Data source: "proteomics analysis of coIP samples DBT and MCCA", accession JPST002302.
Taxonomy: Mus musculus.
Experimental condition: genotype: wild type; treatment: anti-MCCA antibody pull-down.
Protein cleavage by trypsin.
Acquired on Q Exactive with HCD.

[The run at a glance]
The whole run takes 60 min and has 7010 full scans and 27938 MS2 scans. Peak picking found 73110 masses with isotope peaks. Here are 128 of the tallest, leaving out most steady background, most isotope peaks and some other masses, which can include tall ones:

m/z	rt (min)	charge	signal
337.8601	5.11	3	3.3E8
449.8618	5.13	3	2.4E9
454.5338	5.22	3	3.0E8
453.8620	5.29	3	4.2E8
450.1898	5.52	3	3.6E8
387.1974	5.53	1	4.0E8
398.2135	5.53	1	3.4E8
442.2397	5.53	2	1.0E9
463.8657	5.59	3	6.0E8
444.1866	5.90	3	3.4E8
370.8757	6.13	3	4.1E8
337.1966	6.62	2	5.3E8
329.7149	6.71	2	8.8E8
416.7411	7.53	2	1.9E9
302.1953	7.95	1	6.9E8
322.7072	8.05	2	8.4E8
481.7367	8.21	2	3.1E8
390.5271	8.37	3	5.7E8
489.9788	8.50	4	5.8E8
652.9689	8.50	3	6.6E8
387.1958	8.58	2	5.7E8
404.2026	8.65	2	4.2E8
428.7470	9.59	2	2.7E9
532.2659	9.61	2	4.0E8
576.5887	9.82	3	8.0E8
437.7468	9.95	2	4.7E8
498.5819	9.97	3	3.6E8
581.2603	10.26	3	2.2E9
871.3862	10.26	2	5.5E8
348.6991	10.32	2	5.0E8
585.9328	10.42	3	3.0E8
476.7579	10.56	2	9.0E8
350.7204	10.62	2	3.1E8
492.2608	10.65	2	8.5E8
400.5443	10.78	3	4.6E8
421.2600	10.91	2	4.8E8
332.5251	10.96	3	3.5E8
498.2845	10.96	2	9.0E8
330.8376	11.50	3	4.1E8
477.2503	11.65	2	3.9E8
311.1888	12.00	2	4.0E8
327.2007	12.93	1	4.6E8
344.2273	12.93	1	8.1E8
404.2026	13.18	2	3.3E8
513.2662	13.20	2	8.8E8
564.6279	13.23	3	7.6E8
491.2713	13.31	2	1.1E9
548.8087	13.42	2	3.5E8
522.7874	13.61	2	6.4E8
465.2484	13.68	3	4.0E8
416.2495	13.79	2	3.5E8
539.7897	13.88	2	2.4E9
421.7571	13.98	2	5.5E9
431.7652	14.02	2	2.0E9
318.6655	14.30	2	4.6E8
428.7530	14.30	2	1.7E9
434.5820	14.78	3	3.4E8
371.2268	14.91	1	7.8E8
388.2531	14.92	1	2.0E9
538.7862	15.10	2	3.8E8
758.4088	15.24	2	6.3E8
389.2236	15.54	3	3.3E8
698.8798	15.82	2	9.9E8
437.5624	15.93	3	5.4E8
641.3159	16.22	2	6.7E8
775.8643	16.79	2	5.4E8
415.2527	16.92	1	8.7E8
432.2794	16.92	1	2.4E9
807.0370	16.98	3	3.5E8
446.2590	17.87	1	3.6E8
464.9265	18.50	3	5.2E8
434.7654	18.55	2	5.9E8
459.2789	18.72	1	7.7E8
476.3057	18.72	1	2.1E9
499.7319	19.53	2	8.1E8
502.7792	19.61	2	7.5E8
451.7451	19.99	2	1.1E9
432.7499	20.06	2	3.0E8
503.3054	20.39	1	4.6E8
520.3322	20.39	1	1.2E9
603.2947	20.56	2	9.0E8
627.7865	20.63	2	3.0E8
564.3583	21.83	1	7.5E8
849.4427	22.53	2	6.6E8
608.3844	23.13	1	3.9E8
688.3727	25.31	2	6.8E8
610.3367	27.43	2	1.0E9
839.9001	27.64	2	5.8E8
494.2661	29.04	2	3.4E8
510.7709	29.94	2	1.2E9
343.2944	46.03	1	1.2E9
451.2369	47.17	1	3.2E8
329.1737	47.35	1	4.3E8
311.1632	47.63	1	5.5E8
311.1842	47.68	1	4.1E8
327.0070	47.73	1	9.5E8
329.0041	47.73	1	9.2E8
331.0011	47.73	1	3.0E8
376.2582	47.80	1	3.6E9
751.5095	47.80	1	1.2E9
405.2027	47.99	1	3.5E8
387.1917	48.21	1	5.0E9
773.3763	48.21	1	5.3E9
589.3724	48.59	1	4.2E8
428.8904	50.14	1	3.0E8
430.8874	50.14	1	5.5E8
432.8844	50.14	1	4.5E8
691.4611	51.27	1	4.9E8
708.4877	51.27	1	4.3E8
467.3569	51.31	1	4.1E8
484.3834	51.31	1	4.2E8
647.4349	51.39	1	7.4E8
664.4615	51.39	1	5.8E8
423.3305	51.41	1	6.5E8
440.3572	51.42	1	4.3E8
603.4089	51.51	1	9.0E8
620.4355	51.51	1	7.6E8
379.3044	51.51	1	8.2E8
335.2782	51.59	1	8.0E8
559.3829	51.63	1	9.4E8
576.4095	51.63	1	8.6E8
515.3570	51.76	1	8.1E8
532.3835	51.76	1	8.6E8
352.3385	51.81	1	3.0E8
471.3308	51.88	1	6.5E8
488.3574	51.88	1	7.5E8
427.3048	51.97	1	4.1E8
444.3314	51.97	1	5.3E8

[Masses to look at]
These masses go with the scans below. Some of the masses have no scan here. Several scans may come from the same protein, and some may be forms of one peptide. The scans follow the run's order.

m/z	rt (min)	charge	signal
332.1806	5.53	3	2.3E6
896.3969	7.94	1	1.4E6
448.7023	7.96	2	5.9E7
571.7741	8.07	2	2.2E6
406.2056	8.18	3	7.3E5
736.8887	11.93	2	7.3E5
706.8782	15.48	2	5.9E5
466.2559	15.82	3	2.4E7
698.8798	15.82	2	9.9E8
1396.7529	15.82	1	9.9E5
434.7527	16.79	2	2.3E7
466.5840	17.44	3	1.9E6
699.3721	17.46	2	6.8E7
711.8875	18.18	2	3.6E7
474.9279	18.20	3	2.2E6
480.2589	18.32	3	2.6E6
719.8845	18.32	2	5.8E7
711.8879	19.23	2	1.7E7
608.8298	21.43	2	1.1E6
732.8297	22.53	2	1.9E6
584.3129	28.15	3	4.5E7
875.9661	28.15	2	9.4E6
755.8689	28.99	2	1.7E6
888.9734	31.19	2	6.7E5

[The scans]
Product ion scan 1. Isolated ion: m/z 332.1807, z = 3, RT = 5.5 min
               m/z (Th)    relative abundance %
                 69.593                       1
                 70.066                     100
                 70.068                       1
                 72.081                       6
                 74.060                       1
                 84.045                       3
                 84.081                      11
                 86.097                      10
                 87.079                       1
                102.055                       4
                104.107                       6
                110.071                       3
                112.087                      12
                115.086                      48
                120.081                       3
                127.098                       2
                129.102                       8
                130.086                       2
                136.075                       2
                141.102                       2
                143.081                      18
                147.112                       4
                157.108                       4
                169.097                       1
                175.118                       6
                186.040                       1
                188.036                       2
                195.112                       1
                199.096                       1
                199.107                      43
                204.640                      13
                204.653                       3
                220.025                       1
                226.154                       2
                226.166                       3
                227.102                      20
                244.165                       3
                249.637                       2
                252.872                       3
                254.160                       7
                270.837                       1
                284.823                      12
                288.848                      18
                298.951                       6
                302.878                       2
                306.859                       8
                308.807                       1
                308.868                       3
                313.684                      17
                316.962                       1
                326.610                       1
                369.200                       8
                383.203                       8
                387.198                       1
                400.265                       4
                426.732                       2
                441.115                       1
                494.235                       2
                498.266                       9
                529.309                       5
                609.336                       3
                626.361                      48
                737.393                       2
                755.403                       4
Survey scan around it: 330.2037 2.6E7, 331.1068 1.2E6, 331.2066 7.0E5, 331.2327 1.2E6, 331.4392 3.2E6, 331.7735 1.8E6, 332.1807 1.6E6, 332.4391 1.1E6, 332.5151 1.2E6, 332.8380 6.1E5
Putative IDs: {"AAPEPERPK": 0.99}
From: Myosin light chain 3 (Myl3, P09542)
Annotated peaks:
* 70.066 = P immonium
* 115.086 = a2
* 626.361 = y5
* 199.107 = internal PE-CO
* 227.102 = internal PE
* 143.081 = b2
* 313.684 = y5++
* 284.823 = y7+++
* 112.087 = R-NH3 immonium
* 84.081 = K-NH3 immonium
* 369.200 = y6-H2O++
* 129.102 = y1-H2O
* 383.203 = internal PER
* 254.160 = internal RP
* 529.309 = y4
* 755.403 = y6
* 147.112 = y1
* 400.265 = y3
* 102.055 = E immonium
* 609.336 = y5-NH3
* 244.165 = y2
* 84.045 = E-H2O immonium
* 226.166 = internal RP-CO
* 141.102 = internal AP-CO
* 130.086 = y1-NH3
* 426.732 = y7++
* 226.154 = y2-H2O
* 737.393 = y6-H2O
* 74.060 = y1++
* 169.097 = internal AP

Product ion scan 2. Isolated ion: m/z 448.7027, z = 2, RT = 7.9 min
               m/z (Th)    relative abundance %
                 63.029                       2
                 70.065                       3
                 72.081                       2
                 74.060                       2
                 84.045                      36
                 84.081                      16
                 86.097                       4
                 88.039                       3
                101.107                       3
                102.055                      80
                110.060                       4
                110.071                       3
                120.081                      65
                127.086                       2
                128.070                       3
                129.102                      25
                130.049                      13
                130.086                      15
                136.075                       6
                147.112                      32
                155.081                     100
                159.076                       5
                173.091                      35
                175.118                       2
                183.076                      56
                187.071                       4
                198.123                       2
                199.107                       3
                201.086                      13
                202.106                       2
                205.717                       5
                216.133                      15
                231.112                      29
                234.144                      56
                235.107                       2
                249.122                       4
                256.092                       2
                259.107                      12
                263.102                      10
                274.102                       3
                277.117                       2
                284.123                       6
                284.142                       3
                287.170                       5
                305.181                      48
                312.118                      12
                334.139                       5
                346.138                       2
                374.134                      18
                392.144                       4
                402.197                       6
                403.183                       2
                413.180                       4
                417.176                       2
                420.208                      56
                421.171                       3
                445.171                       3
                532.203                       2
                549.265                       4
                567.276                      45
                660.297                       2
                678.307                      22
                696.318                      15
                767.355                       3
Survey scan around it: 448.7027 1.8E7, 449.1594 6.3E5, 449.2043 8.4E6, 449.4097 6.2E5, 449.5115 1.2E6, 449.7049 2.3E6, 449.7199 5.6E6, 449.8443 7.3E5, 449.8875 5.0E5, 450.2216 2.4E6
Putative IDs: {"EAEFDASK": 0.99}
From: Myosin light chain 3 (Myl3, P09542)
Annotated peaks:
* 102.055 = a1
* 120.081 = F immonium
* 183.076 = b2-H2O
* 234.144 = y2
* 420.208 = y4
* 305.181 = y3
* 567.276 = y5
* 84.045 = E-H2O immonium
* 173.091 = a2
* 147.112 = y1
* 129.102 = y1-H2O
* 678.307 = y6-H2O
* 374.134 = internal EFD-H2O
* 84.081 = K-NH3 immonium
* 130.086 = y1-NH3
* 216.133 = y2-H2O
* 696.318 = y6
* 201.086 = b2
* 259.107 = internal EF-H2O
* 312.118 = b3-H2O
* 263.102 = internal FD
* 402.197 = y4-H2O
* 159.076 = internal AS
* 334.139 = internal FDA
* 287.170 = y3-H2O
* 249.122 = internal EF-CO
* 392.144 = internal EFD
* 187.071 = internal DA
* 549.265 = y5-H2O
* 88.039 = D immonium
* 284.142 = y5++
* 101.107 = K immonium
* 767.355 = y7
* 421.171 = internal FDAS
* 274.102 = internal DAS
* 277.117 = internal EF
* 235.107 = internal FD-CO
* 403.183 = y4-NH3
* 256.092 = internal DAS-H2O

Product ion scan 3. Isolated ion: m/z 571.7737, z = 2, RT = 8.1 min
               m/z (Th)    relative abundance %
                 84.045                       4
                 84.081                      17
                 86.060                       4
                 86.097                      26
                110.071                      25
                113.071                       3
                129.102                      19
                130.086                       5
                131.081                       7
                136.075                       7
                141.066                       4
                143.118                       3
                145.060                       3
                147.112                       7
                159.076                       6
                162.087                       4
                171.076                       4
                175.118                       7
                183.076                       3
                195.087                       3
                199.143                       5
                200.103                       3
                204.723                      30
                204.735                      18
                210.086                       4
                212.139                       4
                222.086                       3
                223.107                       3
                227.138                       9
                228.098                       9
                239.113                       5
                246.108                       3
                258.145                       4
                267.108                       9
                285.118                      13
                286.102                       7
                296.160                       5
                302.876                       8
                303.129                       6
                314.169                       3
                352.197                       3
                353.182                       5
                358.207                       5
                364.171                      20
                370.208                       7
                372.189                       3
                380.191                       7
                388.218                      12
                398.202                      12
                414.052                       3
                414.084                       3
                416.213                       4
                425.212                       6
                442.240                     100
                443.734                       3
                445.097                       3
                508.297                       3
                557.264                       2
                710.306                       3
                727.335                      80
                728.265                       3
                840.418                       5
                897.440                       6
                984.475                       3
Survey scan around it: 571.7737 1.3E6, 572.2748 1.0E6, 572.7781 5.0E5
Putative IDs: {"GTSGLP(+15.99)GDP(+15.99)GPR": 0.70}
From: Complement C1q subcomponent subunit C (C1qc, Q02105), if the peptide is right
Annotated peaks:
* 442.240 = y4
* 727.335 = y7
* 86.097 = L/I immonium
* 364.171 = y7++
* 285.118 = b4-H2O
* 398.202 = b5-H2O
* 388.218 = a5
* 228.098 = b3-H2O
* 227.138 = internal LP(+15.99)
* 131.081 = a2
* 175.118 = y1
* 286.102 = internal P(+15.99)GD
* 159.076 = b2
* 425.212 = y4-NH3
* 897.440 = y9
* 303.129 = b4
* 840.418 = y8
* 199.143 = internal LP(+15.99)-CO
* 171.076 = internal P(+15.99)G
* 141.066 = b2-H2O
* 416.213 = b5
* 258.145 = internal SGL
* 984.475 = y10
* 246.108 = b3
* 145.060 = internal SG
* 710.306 = y7-NH3
* 557.264 = y5

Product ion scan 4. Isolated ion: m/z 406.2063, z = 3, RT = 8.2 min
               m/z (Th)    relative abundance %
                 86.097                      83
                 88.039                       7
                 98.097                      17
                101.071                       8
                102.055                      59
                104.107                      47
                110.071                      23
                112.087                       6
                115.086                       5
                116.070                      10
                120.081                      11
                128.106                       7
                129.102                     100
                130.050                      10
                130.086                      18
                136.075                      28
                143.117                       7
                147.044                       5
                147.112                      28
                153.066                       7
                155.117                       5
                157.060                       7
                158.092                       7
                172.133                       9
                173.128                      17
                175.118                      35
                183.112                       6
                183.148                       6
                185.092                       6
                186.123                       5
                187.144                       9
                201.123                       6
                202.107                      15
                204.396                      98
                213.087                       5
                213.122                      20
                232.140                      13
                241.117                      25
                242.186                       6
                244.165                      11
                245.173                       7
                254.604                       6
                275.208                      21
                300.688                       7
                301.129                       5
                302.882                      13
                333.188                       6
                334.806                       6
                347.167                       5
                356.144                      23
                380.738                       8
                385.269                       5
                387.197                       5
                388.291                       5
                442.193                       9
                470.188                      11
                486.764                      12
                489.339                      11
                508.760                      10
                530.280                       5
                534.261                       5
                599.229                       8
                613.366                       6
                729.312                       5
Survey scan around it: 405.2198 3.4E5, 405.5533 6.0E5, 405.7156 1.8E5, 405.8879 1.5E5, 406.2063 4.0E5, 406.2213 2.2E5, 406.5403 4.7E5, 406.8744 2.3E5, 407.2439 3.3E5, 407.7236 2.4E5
Putative IDs: {"(+26.02)-VDDNEETIKK": 0.85}
From: Adenylate kinase isoenzyme 1 (Ak1, Q9R0Y5)
Annotated peaks:
* 129.102 = y1-H2O
* 86.097 = L/I immonium
* 102.055 = E immonium
* 147.112 = y1
* 241.117 = b2
* 356.144 = b3
* 275.208 = y2
* 213.122 = a2
* 130.086 = y1-NH3
* 98.097 = a1
* 470.188 = b4
* 489.339 = y4
* 442.193 = a4
* 599.229 = b5
* 300.688 = y5-H2O++
* 245.173 = y4++
* 88.039 = D immonium
* 388.291 = y3

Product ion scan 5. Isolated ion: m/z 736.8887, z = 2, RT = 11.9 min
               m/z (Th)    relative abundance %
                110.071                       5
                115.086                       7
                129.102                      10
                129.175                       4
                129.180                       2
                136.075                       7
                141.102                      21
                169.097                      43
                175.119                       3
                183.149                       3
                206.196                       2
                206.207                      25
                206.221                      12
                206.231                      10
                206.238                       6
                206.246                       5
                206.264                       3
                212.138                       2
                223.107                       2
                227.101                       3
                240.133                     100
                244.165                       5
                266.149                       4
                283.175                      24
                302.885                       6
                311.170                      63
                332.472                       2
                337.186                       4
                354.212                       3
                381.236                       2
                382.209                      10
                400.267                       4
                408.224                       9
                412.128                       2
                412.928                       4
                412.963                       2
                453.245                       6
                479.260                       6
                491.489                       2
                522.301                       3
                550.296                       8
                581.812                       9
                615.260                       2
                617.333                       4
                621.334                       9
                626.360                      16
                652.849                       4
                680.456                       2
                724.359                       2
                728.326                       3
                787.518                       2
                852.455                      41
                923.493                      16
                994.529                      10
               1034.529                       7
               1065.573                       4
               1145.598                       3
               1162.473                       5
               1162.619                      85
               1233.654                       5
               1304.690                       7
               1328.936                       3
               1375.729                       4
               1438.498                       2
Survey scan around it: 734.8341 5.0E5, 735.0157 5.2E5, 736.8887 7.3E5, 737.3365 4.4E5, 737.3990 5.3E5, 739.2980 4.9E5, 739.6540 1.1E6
Relative to scan 1, this peptide measures about 478.24 Da heavier. Shared peaks include that scan's y2, y3 and y5. Shifted by that mass: that scan's b2 to 621.334 (b8 here), y6 to 1233.654 (y12 here).
Putative IDs: {"PAAAPAAAPEPERPK": 0.90}
From: Myosin light chain 3 (Myl3, P09542)
Annotated peaks:
* 240.133 = b3
* 1162.619 = y11
* 311.170 = b4
* 169.097 = b2
* 852.455 = y7
* 283.175 = a4
* 141.102 = a2
* 923.493 = y8
* 626.360 = y5
* 994.529 = y9
* 129.102 = y1-H2O
* 581.812 = y11++
* 408.224 = b5
* 621.334 = b8
* 550.296 = b7
* 1304.690 = y13
* 479.260 = b6
* 453.245 = y8-H2O++
* 244.165 = y2
* 1233.654 = y12
* 1065.573 = y10
* 400.267 = y3
* 1375.729 = y14
* 617.333 = y12++
* 652.849 = y13++
* 227.101 = internal PE
* 1145.598 = y11-NH3
* 522.301 = a7
* 212.138 = a3

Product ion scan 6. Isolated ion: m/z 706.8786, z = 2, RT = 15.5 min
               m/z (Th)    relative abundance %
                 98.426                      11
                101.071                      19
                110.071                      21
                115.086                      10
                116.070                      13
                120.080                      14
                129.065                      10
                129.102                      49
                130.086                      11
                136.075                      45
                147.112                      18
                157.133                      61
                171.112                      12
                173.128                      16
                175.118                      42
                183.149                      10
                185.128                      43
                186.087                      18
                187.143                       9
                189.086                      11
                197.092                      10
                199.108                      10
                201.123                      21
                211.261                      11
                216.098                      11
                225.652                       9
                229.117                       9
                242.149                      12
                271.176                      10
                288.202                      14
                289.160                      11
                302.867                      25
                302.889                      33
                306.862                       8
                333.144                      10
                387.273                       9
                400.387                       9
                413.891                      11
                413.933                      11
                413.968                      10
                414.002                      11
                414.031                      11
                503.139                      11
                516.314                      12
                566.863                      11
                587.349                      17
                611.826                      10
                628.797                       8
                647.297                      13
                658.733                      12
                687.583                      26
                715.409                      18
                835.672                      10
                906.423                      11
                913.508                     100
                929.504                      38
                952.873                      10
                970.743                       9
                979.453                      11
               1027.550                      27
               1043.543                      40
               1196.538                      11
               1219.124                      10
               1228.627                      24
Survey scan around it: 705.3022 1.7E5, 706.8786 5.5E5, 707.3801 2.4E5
Putative IDs: {"ALGQNP(+15.99)TQAEVLR": 0.70}
From: Myosin light chain 3 (Myl3, P09542), if the peptide is right
Annotated peaks:
* 157.133 = a2
* 185.128 = b2
* 175.118 = y1
* 1043.543 = y9
* 929.504 = y8
* 1228.627 = y11
* 101.071 = Q immonium
* 715.409 = y6
* 587.349 = y5
* 288.202 = y2
* 242.149 = b3
* 516.314 = y4
* 271.176 = y2-NH3
* 387.273 = y3

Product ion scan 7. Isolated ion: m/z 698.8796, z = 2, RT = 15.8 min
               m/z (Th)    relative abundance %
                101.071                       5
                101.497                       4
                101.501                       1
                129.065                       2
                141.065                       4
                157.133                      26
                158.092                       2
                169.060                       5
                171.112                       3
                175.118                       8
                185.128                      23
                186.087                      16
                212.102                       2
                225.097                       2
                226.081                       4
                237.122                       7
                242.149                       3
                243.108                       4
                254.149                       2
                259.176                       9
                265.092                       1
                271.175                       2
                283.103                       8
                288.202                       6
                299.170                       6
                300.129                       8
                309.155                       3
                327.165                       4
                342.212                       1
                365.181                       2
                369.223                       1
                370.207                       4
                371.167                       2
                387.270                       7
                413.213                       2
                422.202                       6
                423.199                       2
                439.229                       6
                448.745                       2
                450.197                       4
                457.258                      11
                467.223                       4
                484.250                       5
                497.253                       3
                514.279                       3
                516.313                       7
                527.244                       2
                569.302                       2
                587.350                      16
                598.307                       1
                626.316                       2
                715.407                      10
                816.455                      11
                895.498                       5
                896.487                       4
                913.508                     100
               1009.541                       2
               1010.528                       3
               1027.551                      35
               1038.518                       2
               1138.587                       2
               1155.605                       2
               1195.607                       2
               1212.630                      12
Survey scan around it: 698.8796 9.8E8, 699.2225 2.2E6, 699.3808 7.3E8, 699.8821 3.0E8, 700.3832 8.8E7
Putative IDs: {"ALGQNPTQAEVLR": 0.99}
From: Myosin light chain 3 (Myl3, P09542)
Annotated peaks:
* 913.508 = y8
* 1027.551 = y9
* 157.133 = a2
* 185.128 = b2
* 587.350 = y5
* 186.087 = internal GQ
* 1212.630 = y11
* 816.455 = y7
* 457.258 = y8++
* 715.407 = y6
* 175.118 = y1
* 300.129 = internal GQN
* 516.313 = y4
* 387.270 = y3
* 299.170 = internal LGQ
* 288.202 = y2
* 484.250 = b5
* 101.071 = Q immonium
* 895.498 = y8-H2O
* 370.207 = b4
* 896.487 = y8-NH3
* 467.223 = b5-NH3
* 243.108 = internal QN
* 327.165 = internal PTQ
* 1010.528 = y9-NH3
* 242.149 = b3
* 171.112 = internal LG
* 514.279 = y9++
* 309.155 = internal PTQ-H2O
* 1195.607 = y11-NH3
* 626.316 = internal PTQAEV
* 158.092 = y1-NH3
* 527.244 = internal PTQAE
* 413.213 = internal LGQN
* 1155.605 = y10
* 212.102 = internal NP
* 569.302 = y10-H2O++
* 1138.587 = y10-NH3
* 448.745 = y8-NH3++
* 1009.541 = y9-H2O
* 271.175 = y2-NH3
* 342.212 = a4
* 598.307 = y11-NH3++

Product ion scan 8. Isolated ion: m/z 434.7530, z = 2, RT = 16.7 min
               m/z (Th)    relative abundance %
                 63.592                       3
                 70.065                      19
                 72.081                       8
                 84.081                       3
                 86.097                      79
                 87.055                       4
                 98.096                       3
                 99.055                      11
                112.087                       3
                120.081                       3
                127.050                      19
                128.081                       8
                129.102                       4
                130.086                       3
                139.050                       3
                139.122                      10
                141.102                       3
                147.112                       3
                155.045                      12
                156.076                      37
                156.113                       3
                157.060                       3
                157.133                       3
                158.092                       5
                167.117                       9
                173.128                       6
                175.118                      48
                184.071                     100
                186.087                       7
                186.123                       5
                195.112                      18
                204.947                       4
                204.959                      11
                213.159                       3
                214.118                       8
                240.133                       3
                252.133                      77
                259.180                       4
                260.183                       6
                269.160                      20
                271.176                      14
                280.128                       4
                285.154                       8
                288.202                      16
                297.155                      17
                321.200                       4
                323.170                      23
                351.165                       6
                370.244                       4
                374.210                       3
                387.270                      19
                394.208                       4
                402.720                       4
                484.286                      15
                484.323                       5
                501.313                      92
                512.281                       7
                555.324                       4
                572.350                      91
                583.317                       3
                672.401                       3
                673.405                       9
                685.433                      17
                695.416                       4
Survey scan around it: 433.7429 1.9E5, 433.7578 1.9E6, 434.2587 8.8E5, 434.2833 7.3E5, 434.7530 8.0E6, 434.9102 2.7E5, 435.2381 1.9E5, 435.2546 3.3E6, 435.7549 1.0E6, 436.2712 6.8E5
Putative IDs: unassigned

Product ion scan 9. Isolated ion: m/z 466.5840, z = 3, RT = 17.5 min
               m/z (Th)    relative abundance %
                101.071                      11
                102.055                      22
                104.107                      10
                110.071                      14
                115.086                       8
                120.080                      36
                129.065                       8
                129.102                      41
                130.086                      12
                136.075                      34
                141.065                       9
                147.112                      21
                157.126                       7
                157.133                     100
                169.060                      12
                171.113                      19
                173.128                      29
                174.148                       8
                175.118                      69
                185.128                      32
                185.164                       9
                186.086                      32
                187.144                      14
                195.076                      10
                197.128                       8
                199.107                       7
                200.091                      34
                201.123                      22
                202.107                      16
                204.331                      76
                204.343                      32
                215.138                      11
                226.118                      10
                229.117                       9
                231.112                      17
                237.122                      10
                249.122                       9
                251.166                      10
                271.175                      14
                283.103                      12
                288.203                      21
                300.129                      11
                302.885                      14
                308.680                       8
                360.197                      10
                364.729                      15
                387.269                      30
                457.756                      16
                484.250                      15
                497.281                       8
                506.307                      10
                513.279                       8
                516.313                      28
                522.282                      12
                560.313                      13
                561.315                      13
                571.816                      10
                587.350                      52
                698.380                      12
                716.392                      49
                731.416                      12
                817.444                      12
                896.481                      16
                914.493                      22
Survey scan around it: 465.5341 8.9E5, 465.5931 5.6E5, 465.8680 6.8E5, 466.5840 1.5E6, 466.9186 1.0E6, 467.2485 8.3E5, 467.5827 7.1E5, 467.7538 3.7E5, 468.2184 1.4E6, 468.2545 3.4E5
Relative to scan 7, this peptide measures about 0.99 Da heavier. Recurring here: that scan's b2, b5, y1, y2, y3, y4 and y5. Shifted by that mass: scan 7's y6 to 716.392, y7 to 817.444, y8 to 914.493.
Putative IDs: {"ALGQNPTQ(+0.98)AEVLR": 0.99}
From: Myosin light chain 3 (Myl3, P09542)
Annotated peaks:
* 157.133 = a2
* 175.118 = y1
* 587.350 = y5
* 716.392 = y6
* 185.128 = b2
* 387.269 = y3
* 516.313 = y4
* 914.493 = y8
* 102.055 = E immonium
* 288.203 = y2
* 896.481 = y8-H2O
* 484.250 = b5
* 271.175 = y2-NH3
* 698.380 = y6-H2O
* 817.444 = y7
* 300.129 = internal GQN
* 101.071 = Q immonium

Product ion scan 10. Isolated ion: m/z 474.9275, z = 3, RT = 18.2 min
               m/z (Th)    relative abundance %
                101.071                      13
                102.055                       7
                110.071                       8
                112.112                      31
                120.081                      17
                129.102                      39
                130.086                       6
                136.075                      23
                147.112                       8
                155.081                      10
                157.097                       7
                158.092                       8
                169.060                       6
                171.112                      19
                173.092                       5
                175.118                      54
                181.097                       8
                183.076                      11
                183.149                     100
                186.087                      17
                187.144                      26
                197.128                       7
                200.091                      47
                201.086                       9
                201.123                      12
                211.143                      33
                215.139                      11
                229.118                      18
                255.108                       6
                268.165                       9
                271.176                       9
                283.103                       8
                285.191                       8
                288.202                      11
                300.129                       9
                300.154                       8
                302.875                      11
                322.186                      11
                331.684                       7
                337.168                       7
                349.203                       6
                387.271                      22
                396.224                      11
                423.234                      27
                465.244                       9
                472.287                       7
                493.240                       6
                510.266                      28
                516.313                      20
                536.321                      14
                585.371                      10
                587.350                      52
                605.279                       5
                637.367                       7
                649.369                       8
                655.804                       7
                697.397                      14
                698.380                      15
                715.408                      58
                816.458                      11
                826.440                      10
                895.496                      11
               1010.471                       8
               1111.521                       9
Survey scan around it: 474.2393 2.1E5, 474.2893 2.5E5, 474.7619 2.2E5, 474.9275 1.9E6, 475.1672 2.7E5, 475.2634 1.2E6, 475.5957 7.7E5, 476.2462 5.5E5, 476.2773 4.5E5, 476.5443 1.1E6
Against scan 7, this peptide measures about 26.02 Da heavier. Recurring here: that scan's y1, y2, y3, y4, y5, y6 and y7. Shifted by that mass: scan 7's b2 to 211.143, b3 to 268.165, b4 to 396.224, b5 to 510.266.
Putative IDs: {"(+26.02)-ALGQNPTQAEVLR": 0.85}
From: Myosin light chain 3 (Myl3, P09542)
Annotated peaks:
* 183.149 = a2
* 715.408 = y6
* 175.118 = y1
* 587.350 = y5
* 211.143 = b2
* 510.266 = b5
* 387.271 = y3
* 516.313 = y4
* 171.112 = internal LG
* 229.118 = internal EV
* 186.087 = internal GQ
* 698.380 = y6-NH3
* 697.397 = y6-H2O
* 101.071 = Q immonium
* 201.123 = internal EV-CO
* 895.496 = y8-H2O
* 183.076 = internal AE-H2O
* 396.224 = b4
* 816.458 = y7
* 288.202 = y2
* 271.176 = y2-NH3
* 300.129 = internal GQN
* 201.086 = internal AE
* 268.165 = b3
* 300.154 = internal AEV
* 158.092 = y1-NH3
* 102.055 = E immonium
* 349.203 = y6-H2O++
* 493.240 = b5-NH3
* 173.092 = internal AE-CO

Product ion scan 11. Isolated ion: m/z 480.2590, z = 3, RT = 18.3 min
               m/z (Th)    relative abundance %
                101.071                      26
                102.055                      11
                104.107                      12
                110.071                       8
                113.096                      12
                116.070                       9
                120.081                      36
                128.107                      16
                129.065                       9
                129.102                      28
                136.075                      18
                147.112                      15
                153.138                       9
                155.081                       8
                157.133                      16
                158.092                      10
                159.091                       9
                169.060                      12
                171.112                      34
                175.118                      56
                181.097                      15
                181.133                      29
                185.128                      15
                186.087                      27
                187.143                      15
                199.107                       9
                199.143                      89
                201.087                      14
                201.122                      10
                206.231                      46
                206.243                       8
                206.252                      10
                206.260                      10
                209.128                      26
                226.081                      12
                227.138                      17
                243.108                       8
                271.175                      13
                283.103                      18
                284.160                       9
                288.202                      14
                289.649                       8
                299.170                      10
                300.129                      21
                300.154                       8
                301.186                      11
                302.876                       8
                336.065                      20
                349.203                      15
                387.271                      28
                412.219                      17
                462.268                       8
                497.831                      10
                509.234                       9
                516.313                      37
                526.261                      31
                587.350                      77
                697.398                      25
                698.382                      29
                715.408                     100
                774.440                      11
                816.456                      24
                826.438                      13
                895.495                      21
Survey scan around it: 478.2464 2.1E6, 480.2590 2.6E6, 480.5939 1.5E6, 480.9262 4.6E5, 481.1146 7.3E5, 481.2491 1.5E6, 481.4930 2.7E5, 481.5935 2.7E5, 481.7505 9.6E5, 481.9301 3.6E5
Against scan 7, this peptide measures about 42.01 Da heavier. Shared peaks include scan 7's y1, y2, y3, y4, y5, y6 and y7. Shifted by that mass: that scan's b2 to 227.138, b3 to 284.160, b4 to 412.219, b5 to 526.261.
Putative IDs: {"(+42.01)-ALGQNPTQAEVLR": 0.85}
From: Myosin light chain 3 (Myl3, P09542)
Annotated peaks:
* 715.408 = y6
* 199.143 = a2
* 587.350 = y5
* 175.118 = y1
* 516.313 = y4
* 171.112 = internal LG
* 526.261 = b5
* 698.382 = y6-NH3
* 387.271 = y3
* 186.087 = internal GQ
* 209.128 = b2-H2O
* 101.071 = Q immonium
* 697.398 = y6-H2O
* 816.456 = y7
* 895.495 = y8-H2O
* 300.129 = internal GQN
* 412.219 = b4
* 227.138 = b2
* 349.203 = y6-H2O++
* 181.097 = internal PT-H2O
* 288.202 = y2
* 201.087 = internal AE
* 271.175 = y2-NH3
* 102.055 = E immonium
* 158.092 = y1-NH3
* 299.170 = internal LGQ
* 199.107 = internal PT
* 509.234 = b5-NH3
* 284.160 = b3
* 300.154 = internal AEV
* 243.108 = internal QN

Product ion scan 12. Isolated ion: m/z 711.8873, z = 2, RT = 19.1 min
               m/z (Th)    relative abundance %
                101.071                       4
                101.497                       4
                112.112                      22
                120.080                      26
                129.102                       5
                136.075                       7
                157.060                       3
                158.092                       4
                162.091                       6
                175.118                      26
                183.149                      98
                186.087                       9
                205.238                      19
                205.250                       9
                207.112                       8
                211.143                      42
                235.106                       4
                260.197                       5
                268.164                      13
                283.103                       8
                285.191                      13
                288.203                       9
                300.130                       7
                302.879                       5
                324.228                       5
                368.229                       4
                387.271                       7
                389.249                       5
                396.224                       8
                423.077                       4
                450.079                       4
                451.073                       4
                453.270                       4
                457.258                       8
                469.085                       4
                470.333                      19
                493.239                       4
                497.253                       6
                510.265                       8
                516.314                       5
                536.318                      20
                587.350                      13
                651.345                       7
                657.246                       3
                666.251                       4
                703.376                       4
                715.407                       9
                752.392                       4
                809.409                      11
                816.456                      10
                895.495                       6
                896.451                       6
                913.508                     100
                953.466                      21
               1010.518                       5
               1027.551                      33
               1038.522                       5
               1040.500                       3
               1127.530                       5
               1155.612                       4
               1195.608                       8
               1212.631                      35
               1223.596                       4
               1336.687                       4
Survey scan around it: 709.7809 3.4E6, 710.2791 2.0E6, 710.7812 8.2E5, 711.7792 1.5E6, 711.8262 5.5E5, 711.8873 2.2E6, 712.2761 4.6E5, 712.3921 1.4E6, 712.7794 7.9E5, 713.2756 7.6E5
The same neutral mass as scan 10, at another charge. The peaks in common include scan 10's b5, y1, y2, y3, y4, y5, y6 and y7.
Putative IDs: {"(+26.02)-ALGQNPTQAEVLR": 0.70}
From: Myosin light chain 3 (Myl3, P09542), if the peptide is right
Annotated peaks:
* 913.508 = y8
* 183.149 = a2
* 211.143 = b2
* 1212.631 = y11
* 1027.551 = y9
* 175.118 = y1
* 587.350 = y5
* 268.164 = b3
* 816.456 = y7
* 715.407 = y6
* 288.203 = y2
* 186.087 = internal GQ
* 457.258 = y8++
* 396.224 = b4
* 510.265 = b5
* 1195.608 = y11-NH3
* 387.271 = y3
* 300.130 = internal GQN
* 895.495 = y8-H2O
* 516.314 = y4
* 1010.518 = y9-NH3
* 1155.612 = y10
* 703.376 = precursor-NH3++
* 101.071 = Q immonium
* 493.239 = b5-NH3
* 158.092 = y1-NH3
* 368.229 = a4

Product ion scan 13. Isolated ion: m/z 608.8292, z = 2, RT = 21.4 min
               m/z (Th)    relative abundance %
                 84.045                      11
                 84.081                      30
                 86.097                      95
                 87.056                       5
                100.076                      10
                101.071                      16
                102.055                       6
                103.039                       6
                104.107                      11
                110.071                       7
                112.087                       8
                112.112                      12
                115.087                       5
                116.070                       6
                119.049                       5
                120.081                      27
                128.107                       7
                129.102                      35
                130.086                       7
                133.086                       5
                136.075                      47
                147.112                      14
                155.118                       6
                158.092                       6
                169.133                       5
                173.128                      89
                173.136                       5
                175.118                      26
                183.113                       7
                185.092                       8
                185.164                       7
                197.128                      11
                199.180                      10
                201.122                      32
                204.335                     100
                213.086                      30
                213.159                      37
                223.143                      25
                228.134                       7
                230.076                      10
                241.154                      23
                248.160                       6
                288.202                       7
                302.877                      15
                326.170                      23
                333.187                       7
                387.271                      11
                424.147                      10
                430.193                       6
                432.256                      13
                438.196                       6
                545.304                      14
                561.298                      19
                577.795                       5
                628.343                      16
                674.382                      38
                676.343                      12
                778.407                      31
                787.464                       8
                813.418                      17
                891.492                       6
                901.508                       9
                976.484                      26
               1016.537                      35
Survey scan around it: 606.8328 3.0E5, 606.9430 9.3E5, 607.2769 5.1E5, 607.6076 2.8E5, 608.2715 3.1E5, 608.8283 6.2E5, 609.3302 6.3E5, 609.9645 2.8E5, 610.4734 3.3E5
Putative IDs: {"TVDNLLEVSAR": 0.99}
From: Heat shock protein beta-2 (Hspb2, Q99PR8)
Annotated peaks:
* 86.097 = L/I immonium
* 173.128 = a2
* 674.382 = y6
* 1016.537 = y9
* 201.122 = b2
* 175.118 = y1
* 561.298 = y5
* 432.256 = y4
* 84.045 = E-H2O immonium
* 901.508 = y8
* 112.087 = R-NH3 immonium
* 787.464 = y7
* 333.187 = y3
* 183.113 = b2-H2O
* 430.193 = b4
* 158.092 = y1-NH3
* 102.055 = E immonium
* 87.056 = N immonium

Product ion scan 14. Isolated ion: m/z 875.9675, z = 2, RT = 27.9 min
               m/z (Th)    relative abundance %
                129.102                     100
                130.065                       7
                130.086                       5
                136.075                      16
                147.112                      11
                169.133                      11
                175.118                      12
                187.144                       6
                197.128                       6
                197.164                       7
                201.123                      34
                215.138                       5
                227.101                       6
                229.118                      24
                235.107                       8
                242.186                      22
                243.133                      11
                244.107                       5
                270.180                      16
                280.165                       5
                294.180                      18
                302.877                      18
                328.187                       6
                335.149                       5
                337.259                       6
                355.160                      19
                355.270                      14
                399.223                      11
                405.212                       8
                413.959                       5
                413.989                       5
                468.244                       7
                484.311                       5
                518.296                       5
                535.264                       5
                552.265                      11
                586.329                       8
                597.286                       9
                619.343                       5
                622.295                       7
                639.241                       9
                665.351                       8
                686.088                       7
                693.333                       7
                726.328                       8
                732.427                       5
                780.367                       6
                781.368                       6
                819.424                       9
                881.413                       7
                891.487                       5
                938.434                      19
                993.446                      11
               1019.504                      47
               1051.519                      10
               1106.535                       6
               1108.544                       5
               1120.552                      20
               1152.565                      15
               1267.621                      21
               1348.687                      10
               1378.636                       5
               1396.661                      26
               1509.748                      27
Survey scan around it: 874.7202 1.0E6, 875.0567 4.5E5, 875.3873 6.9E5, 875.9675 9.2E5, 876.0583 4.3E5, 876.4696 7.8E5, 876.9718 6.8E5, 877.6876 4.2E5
Putative IDs: {"IKIEFTPEQIEEFK": 0.99}
From: Myosin light chain 3 (Myl3, P09542)
Annotated peaks:
* 129.102 = y1-H2O
* 1019.504 = y8
* 1509.748 = y12
* 1396.661 = y11
* 242.186 = b2
* 1267.621 = y10
* 1120.552 = y9
* 355.160 = internal PEQ
* 294.180 = y2
* 355.270 = b3
* 552.265 = y4
* 147.112 = y1
* 597.286 = internal PEQIE
* 819.424 = y13++
* 726.328 = internal PEQIEE
* 665.351 = y5
* 405.212 = y3-H2O
* 468.244 = internal PEQI
* 337.259 = b3-H2O
* 732.427 = b6
* 518.296 = internal KIEF
* 484.311 = b4
* 130.086 = y1-NH3

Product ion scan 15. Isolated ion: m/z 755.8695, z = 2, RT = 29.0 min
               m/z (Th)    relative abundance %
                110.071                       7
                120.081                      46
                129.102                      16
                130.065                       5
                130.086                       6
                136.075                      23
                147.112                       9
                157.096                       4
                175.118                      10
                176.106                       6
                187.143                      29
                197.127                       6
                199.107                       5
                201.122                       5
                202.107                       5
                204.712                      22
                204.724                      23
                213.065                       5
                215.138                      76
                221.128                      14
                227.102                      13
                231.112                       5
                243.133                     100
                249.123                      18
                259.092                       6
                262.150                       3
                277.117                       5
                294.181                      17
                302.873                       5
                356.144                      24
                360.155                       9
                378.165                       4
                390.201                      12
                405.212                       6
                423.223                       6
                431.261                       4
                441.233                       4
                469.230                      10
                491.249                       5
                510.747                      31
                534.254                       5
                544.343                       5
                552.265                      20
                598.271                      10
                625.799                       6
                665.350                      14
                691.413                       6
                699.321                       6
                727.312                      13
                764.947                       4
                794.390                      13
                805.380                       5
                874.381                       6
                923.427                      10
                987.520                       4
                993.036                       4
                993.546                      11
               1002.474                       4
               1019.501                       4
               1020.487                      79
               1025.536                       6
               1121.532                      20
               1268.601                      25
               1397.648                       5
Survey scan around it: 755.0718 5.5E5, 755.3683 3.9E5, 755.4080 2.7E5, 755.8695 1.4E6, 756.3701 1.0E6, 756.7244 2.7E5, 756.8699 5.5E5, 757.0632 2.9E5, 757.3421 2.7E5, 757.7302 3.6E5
Relative to scan 14, this peptide measures about 240.20 Da lighter. The peaks in common include scan 14's y1, y2, y4 and y5. Shifted by that mass, divided by the ion's charge: that scan's y13++ to 699.321 (y11++ here).
Putative IDs: {"IEFTPEQ(+0.98)IEEFK": 0.99}
From: Myosin light chain 3 (Myl3, P09542)
Annotated peaks:
* 243.133 = b2
* 1020.487 = y8
* 215.138 = a2
* 120.081 = F immonium
* 510.747 = y8++
* 1268.601 = y10
* 356.144 = internal PEQ(+0.98)
* 1121.532 = y9
* 552.265 = y4
* 249.123 = internal FT
* 294.181 = y2
* 129.102 = y1-H2O
* 221.128 = internal FT-CO
* 665.350 = y5
* 794.390 = y6
* 227.102 = internal PE
* 727.312 = internal PEQ(+0.98)IEE
* 390.201 = b3
* 598.271 = internal PEQ(+0.98)IE
* 923.427 = y7
* 469.230 = internal PEQ(+0.98)I
* 360.155 = internal EFT-H2O
* 147.112 = y1
* 699.321 = y11++
* 625.799 = y10-H2O++
* 405.212 = y3-H2O
* 130.086 = y1-NH3
* 423.223 = y3
* 259.092 = internal EQ(+0.98)
* 1397.648 = y11
* 199.107 = internal TP
* 277.117 = internal EF
* 231.112 = internal FT-H2O
* 491.249 = b4
* 534.254 = y4-H2O
* 1002.474 = y8-H2O
* 378.165 = internal EFT

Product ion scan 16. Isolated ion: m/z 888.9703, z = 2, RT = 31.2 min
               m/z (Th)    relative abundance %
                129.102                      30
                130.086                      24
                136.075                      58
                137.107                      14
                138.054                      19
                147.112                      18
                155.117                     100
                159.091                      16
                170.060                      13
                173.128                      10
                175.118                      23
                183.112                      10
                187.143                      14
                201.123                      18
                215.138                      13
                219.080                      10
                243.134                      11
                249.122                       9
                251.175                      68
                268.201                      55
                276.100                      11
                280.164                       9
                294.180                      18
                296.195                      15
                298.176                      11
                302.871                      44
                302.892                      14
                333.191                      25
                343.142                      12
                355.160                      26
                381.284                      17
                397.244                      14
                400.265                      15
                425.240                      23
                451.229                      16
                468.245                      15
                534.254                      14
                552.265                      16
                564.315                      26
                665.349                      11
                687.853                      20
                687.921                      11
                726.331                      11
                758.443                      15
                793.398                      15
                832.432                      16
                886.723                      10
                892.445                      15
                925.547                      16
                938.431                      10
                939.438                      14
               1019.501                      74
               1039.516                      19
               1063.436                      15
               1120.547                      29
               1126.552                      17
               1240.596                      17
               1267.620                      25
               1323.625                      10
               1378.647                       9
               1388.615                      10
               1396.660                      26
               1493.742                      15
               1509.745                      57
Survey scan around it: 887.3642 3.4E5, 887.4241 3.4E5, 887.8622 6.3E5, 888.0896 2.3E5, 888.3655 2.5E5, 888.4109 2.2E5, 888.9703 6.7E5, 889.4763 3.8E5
Putative IDs: {"(+26.02)-IKIEFTPEQIEEFK": 0.45}
From: Myosin light chain 3 (Myl3, P09542), if the peptide is right
Annotated peaks:
* 1019.501 = y8
* 251.175 = b2-NH3
* 1509.745 = y12
* 268.201 = b2
* 129.102 = y1-H2O
* 1120.547 = y9
* 1396.660 = y11
* 355.160 = internal PEQ
* 1267.620 = y10
* 130.086 = y1-NH3
* 147.112 = y1
* 294.180 = y2
* 381.284 = b3
* 552.265 = y4
* 468.245 = internal PEQI
* 758.443 = b6
* 534.254 = y4-H2O
* 665.349 = y5
* 726.331 = internal PEQIEE
* 1378.647 = y11-H2O

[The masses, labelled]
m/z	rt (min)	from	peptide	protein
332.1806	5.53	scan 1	AAPEPERPK	Myl3
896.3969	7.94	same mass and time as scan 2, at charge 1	EAEFDASK	Myl3
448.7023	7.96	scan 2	EAEFDASK	Myl3
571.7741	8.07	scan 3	GTSGLP(+15.99)GDP(+15.99)GPR (uncertain)	C1qc, if the peptide is right
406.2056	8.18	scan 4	(+26.02)-VDDNEETIKK	Ak1
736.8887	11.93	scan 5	PAAAPAAAPEPERPK	Myl3
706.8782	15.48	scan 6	ALGQNP(+15.99)TQAEVLR (uncertain)	Myl3, if the peptide is right
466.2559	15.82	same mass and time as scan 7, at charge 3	ALGQNPTQAEVLR	Myl3
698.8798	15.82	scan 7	ALGQNPTQAEVLR	Myl3
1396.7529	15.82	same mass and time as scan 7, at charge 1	ALGQNPTQAEVLR	Myl3
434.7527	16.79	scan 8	not assigned	-
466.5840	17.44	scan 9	ALGQNPTQ(+0.98)AEVLR	Myl3
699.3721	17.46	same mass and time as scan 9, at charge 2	ALGQNPTQ(+0.98)AEVLR	Myl3
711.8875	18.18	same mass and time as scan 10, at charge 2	(+26.02)-ALGQNPTQAEVLR	Myl3
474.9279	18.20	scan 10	(+26.02)-ALGQNPTQAEVLR	Myl3
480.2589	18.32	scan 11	(+42.01)-ALGQNPTQAEVLR	Myl3
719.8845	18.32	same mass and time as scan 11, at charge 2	(+42.01)-ALGQNPTQAEVLR	Myl3
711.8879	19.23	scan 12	(+26.02)-ALGQNPTQAEVLR (uncertain)	Myl3, if the peptide is right
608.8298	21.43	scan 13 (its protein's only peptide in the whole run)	TVDNLLEVSAR	Hspb2 (rests on one peptide)
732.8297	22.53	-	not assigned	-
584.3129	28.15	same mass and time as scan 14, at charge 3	IKIEFTPEQIEEFK	Myl3
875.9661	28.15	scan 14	IKIEFTPEQIEEFK	Myl3
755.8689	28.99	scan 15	IEFTPEQ(+0.98)IEEFK	Myl3
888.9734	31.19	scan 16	(+26.02)-IKIEFTPEQIEEFK (only a guess)	Myl3, if the peptide is right

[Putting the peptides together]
- Scans 1, 2, 5, 7, 9, 10, 11, 14 and 15: 6 peptides of Myosin light chain 3 (Myl3, P09542). These scans cover residues 28-64 and 91-103 of its 204 residues. Scans 6, 12 and 16 may belong here too.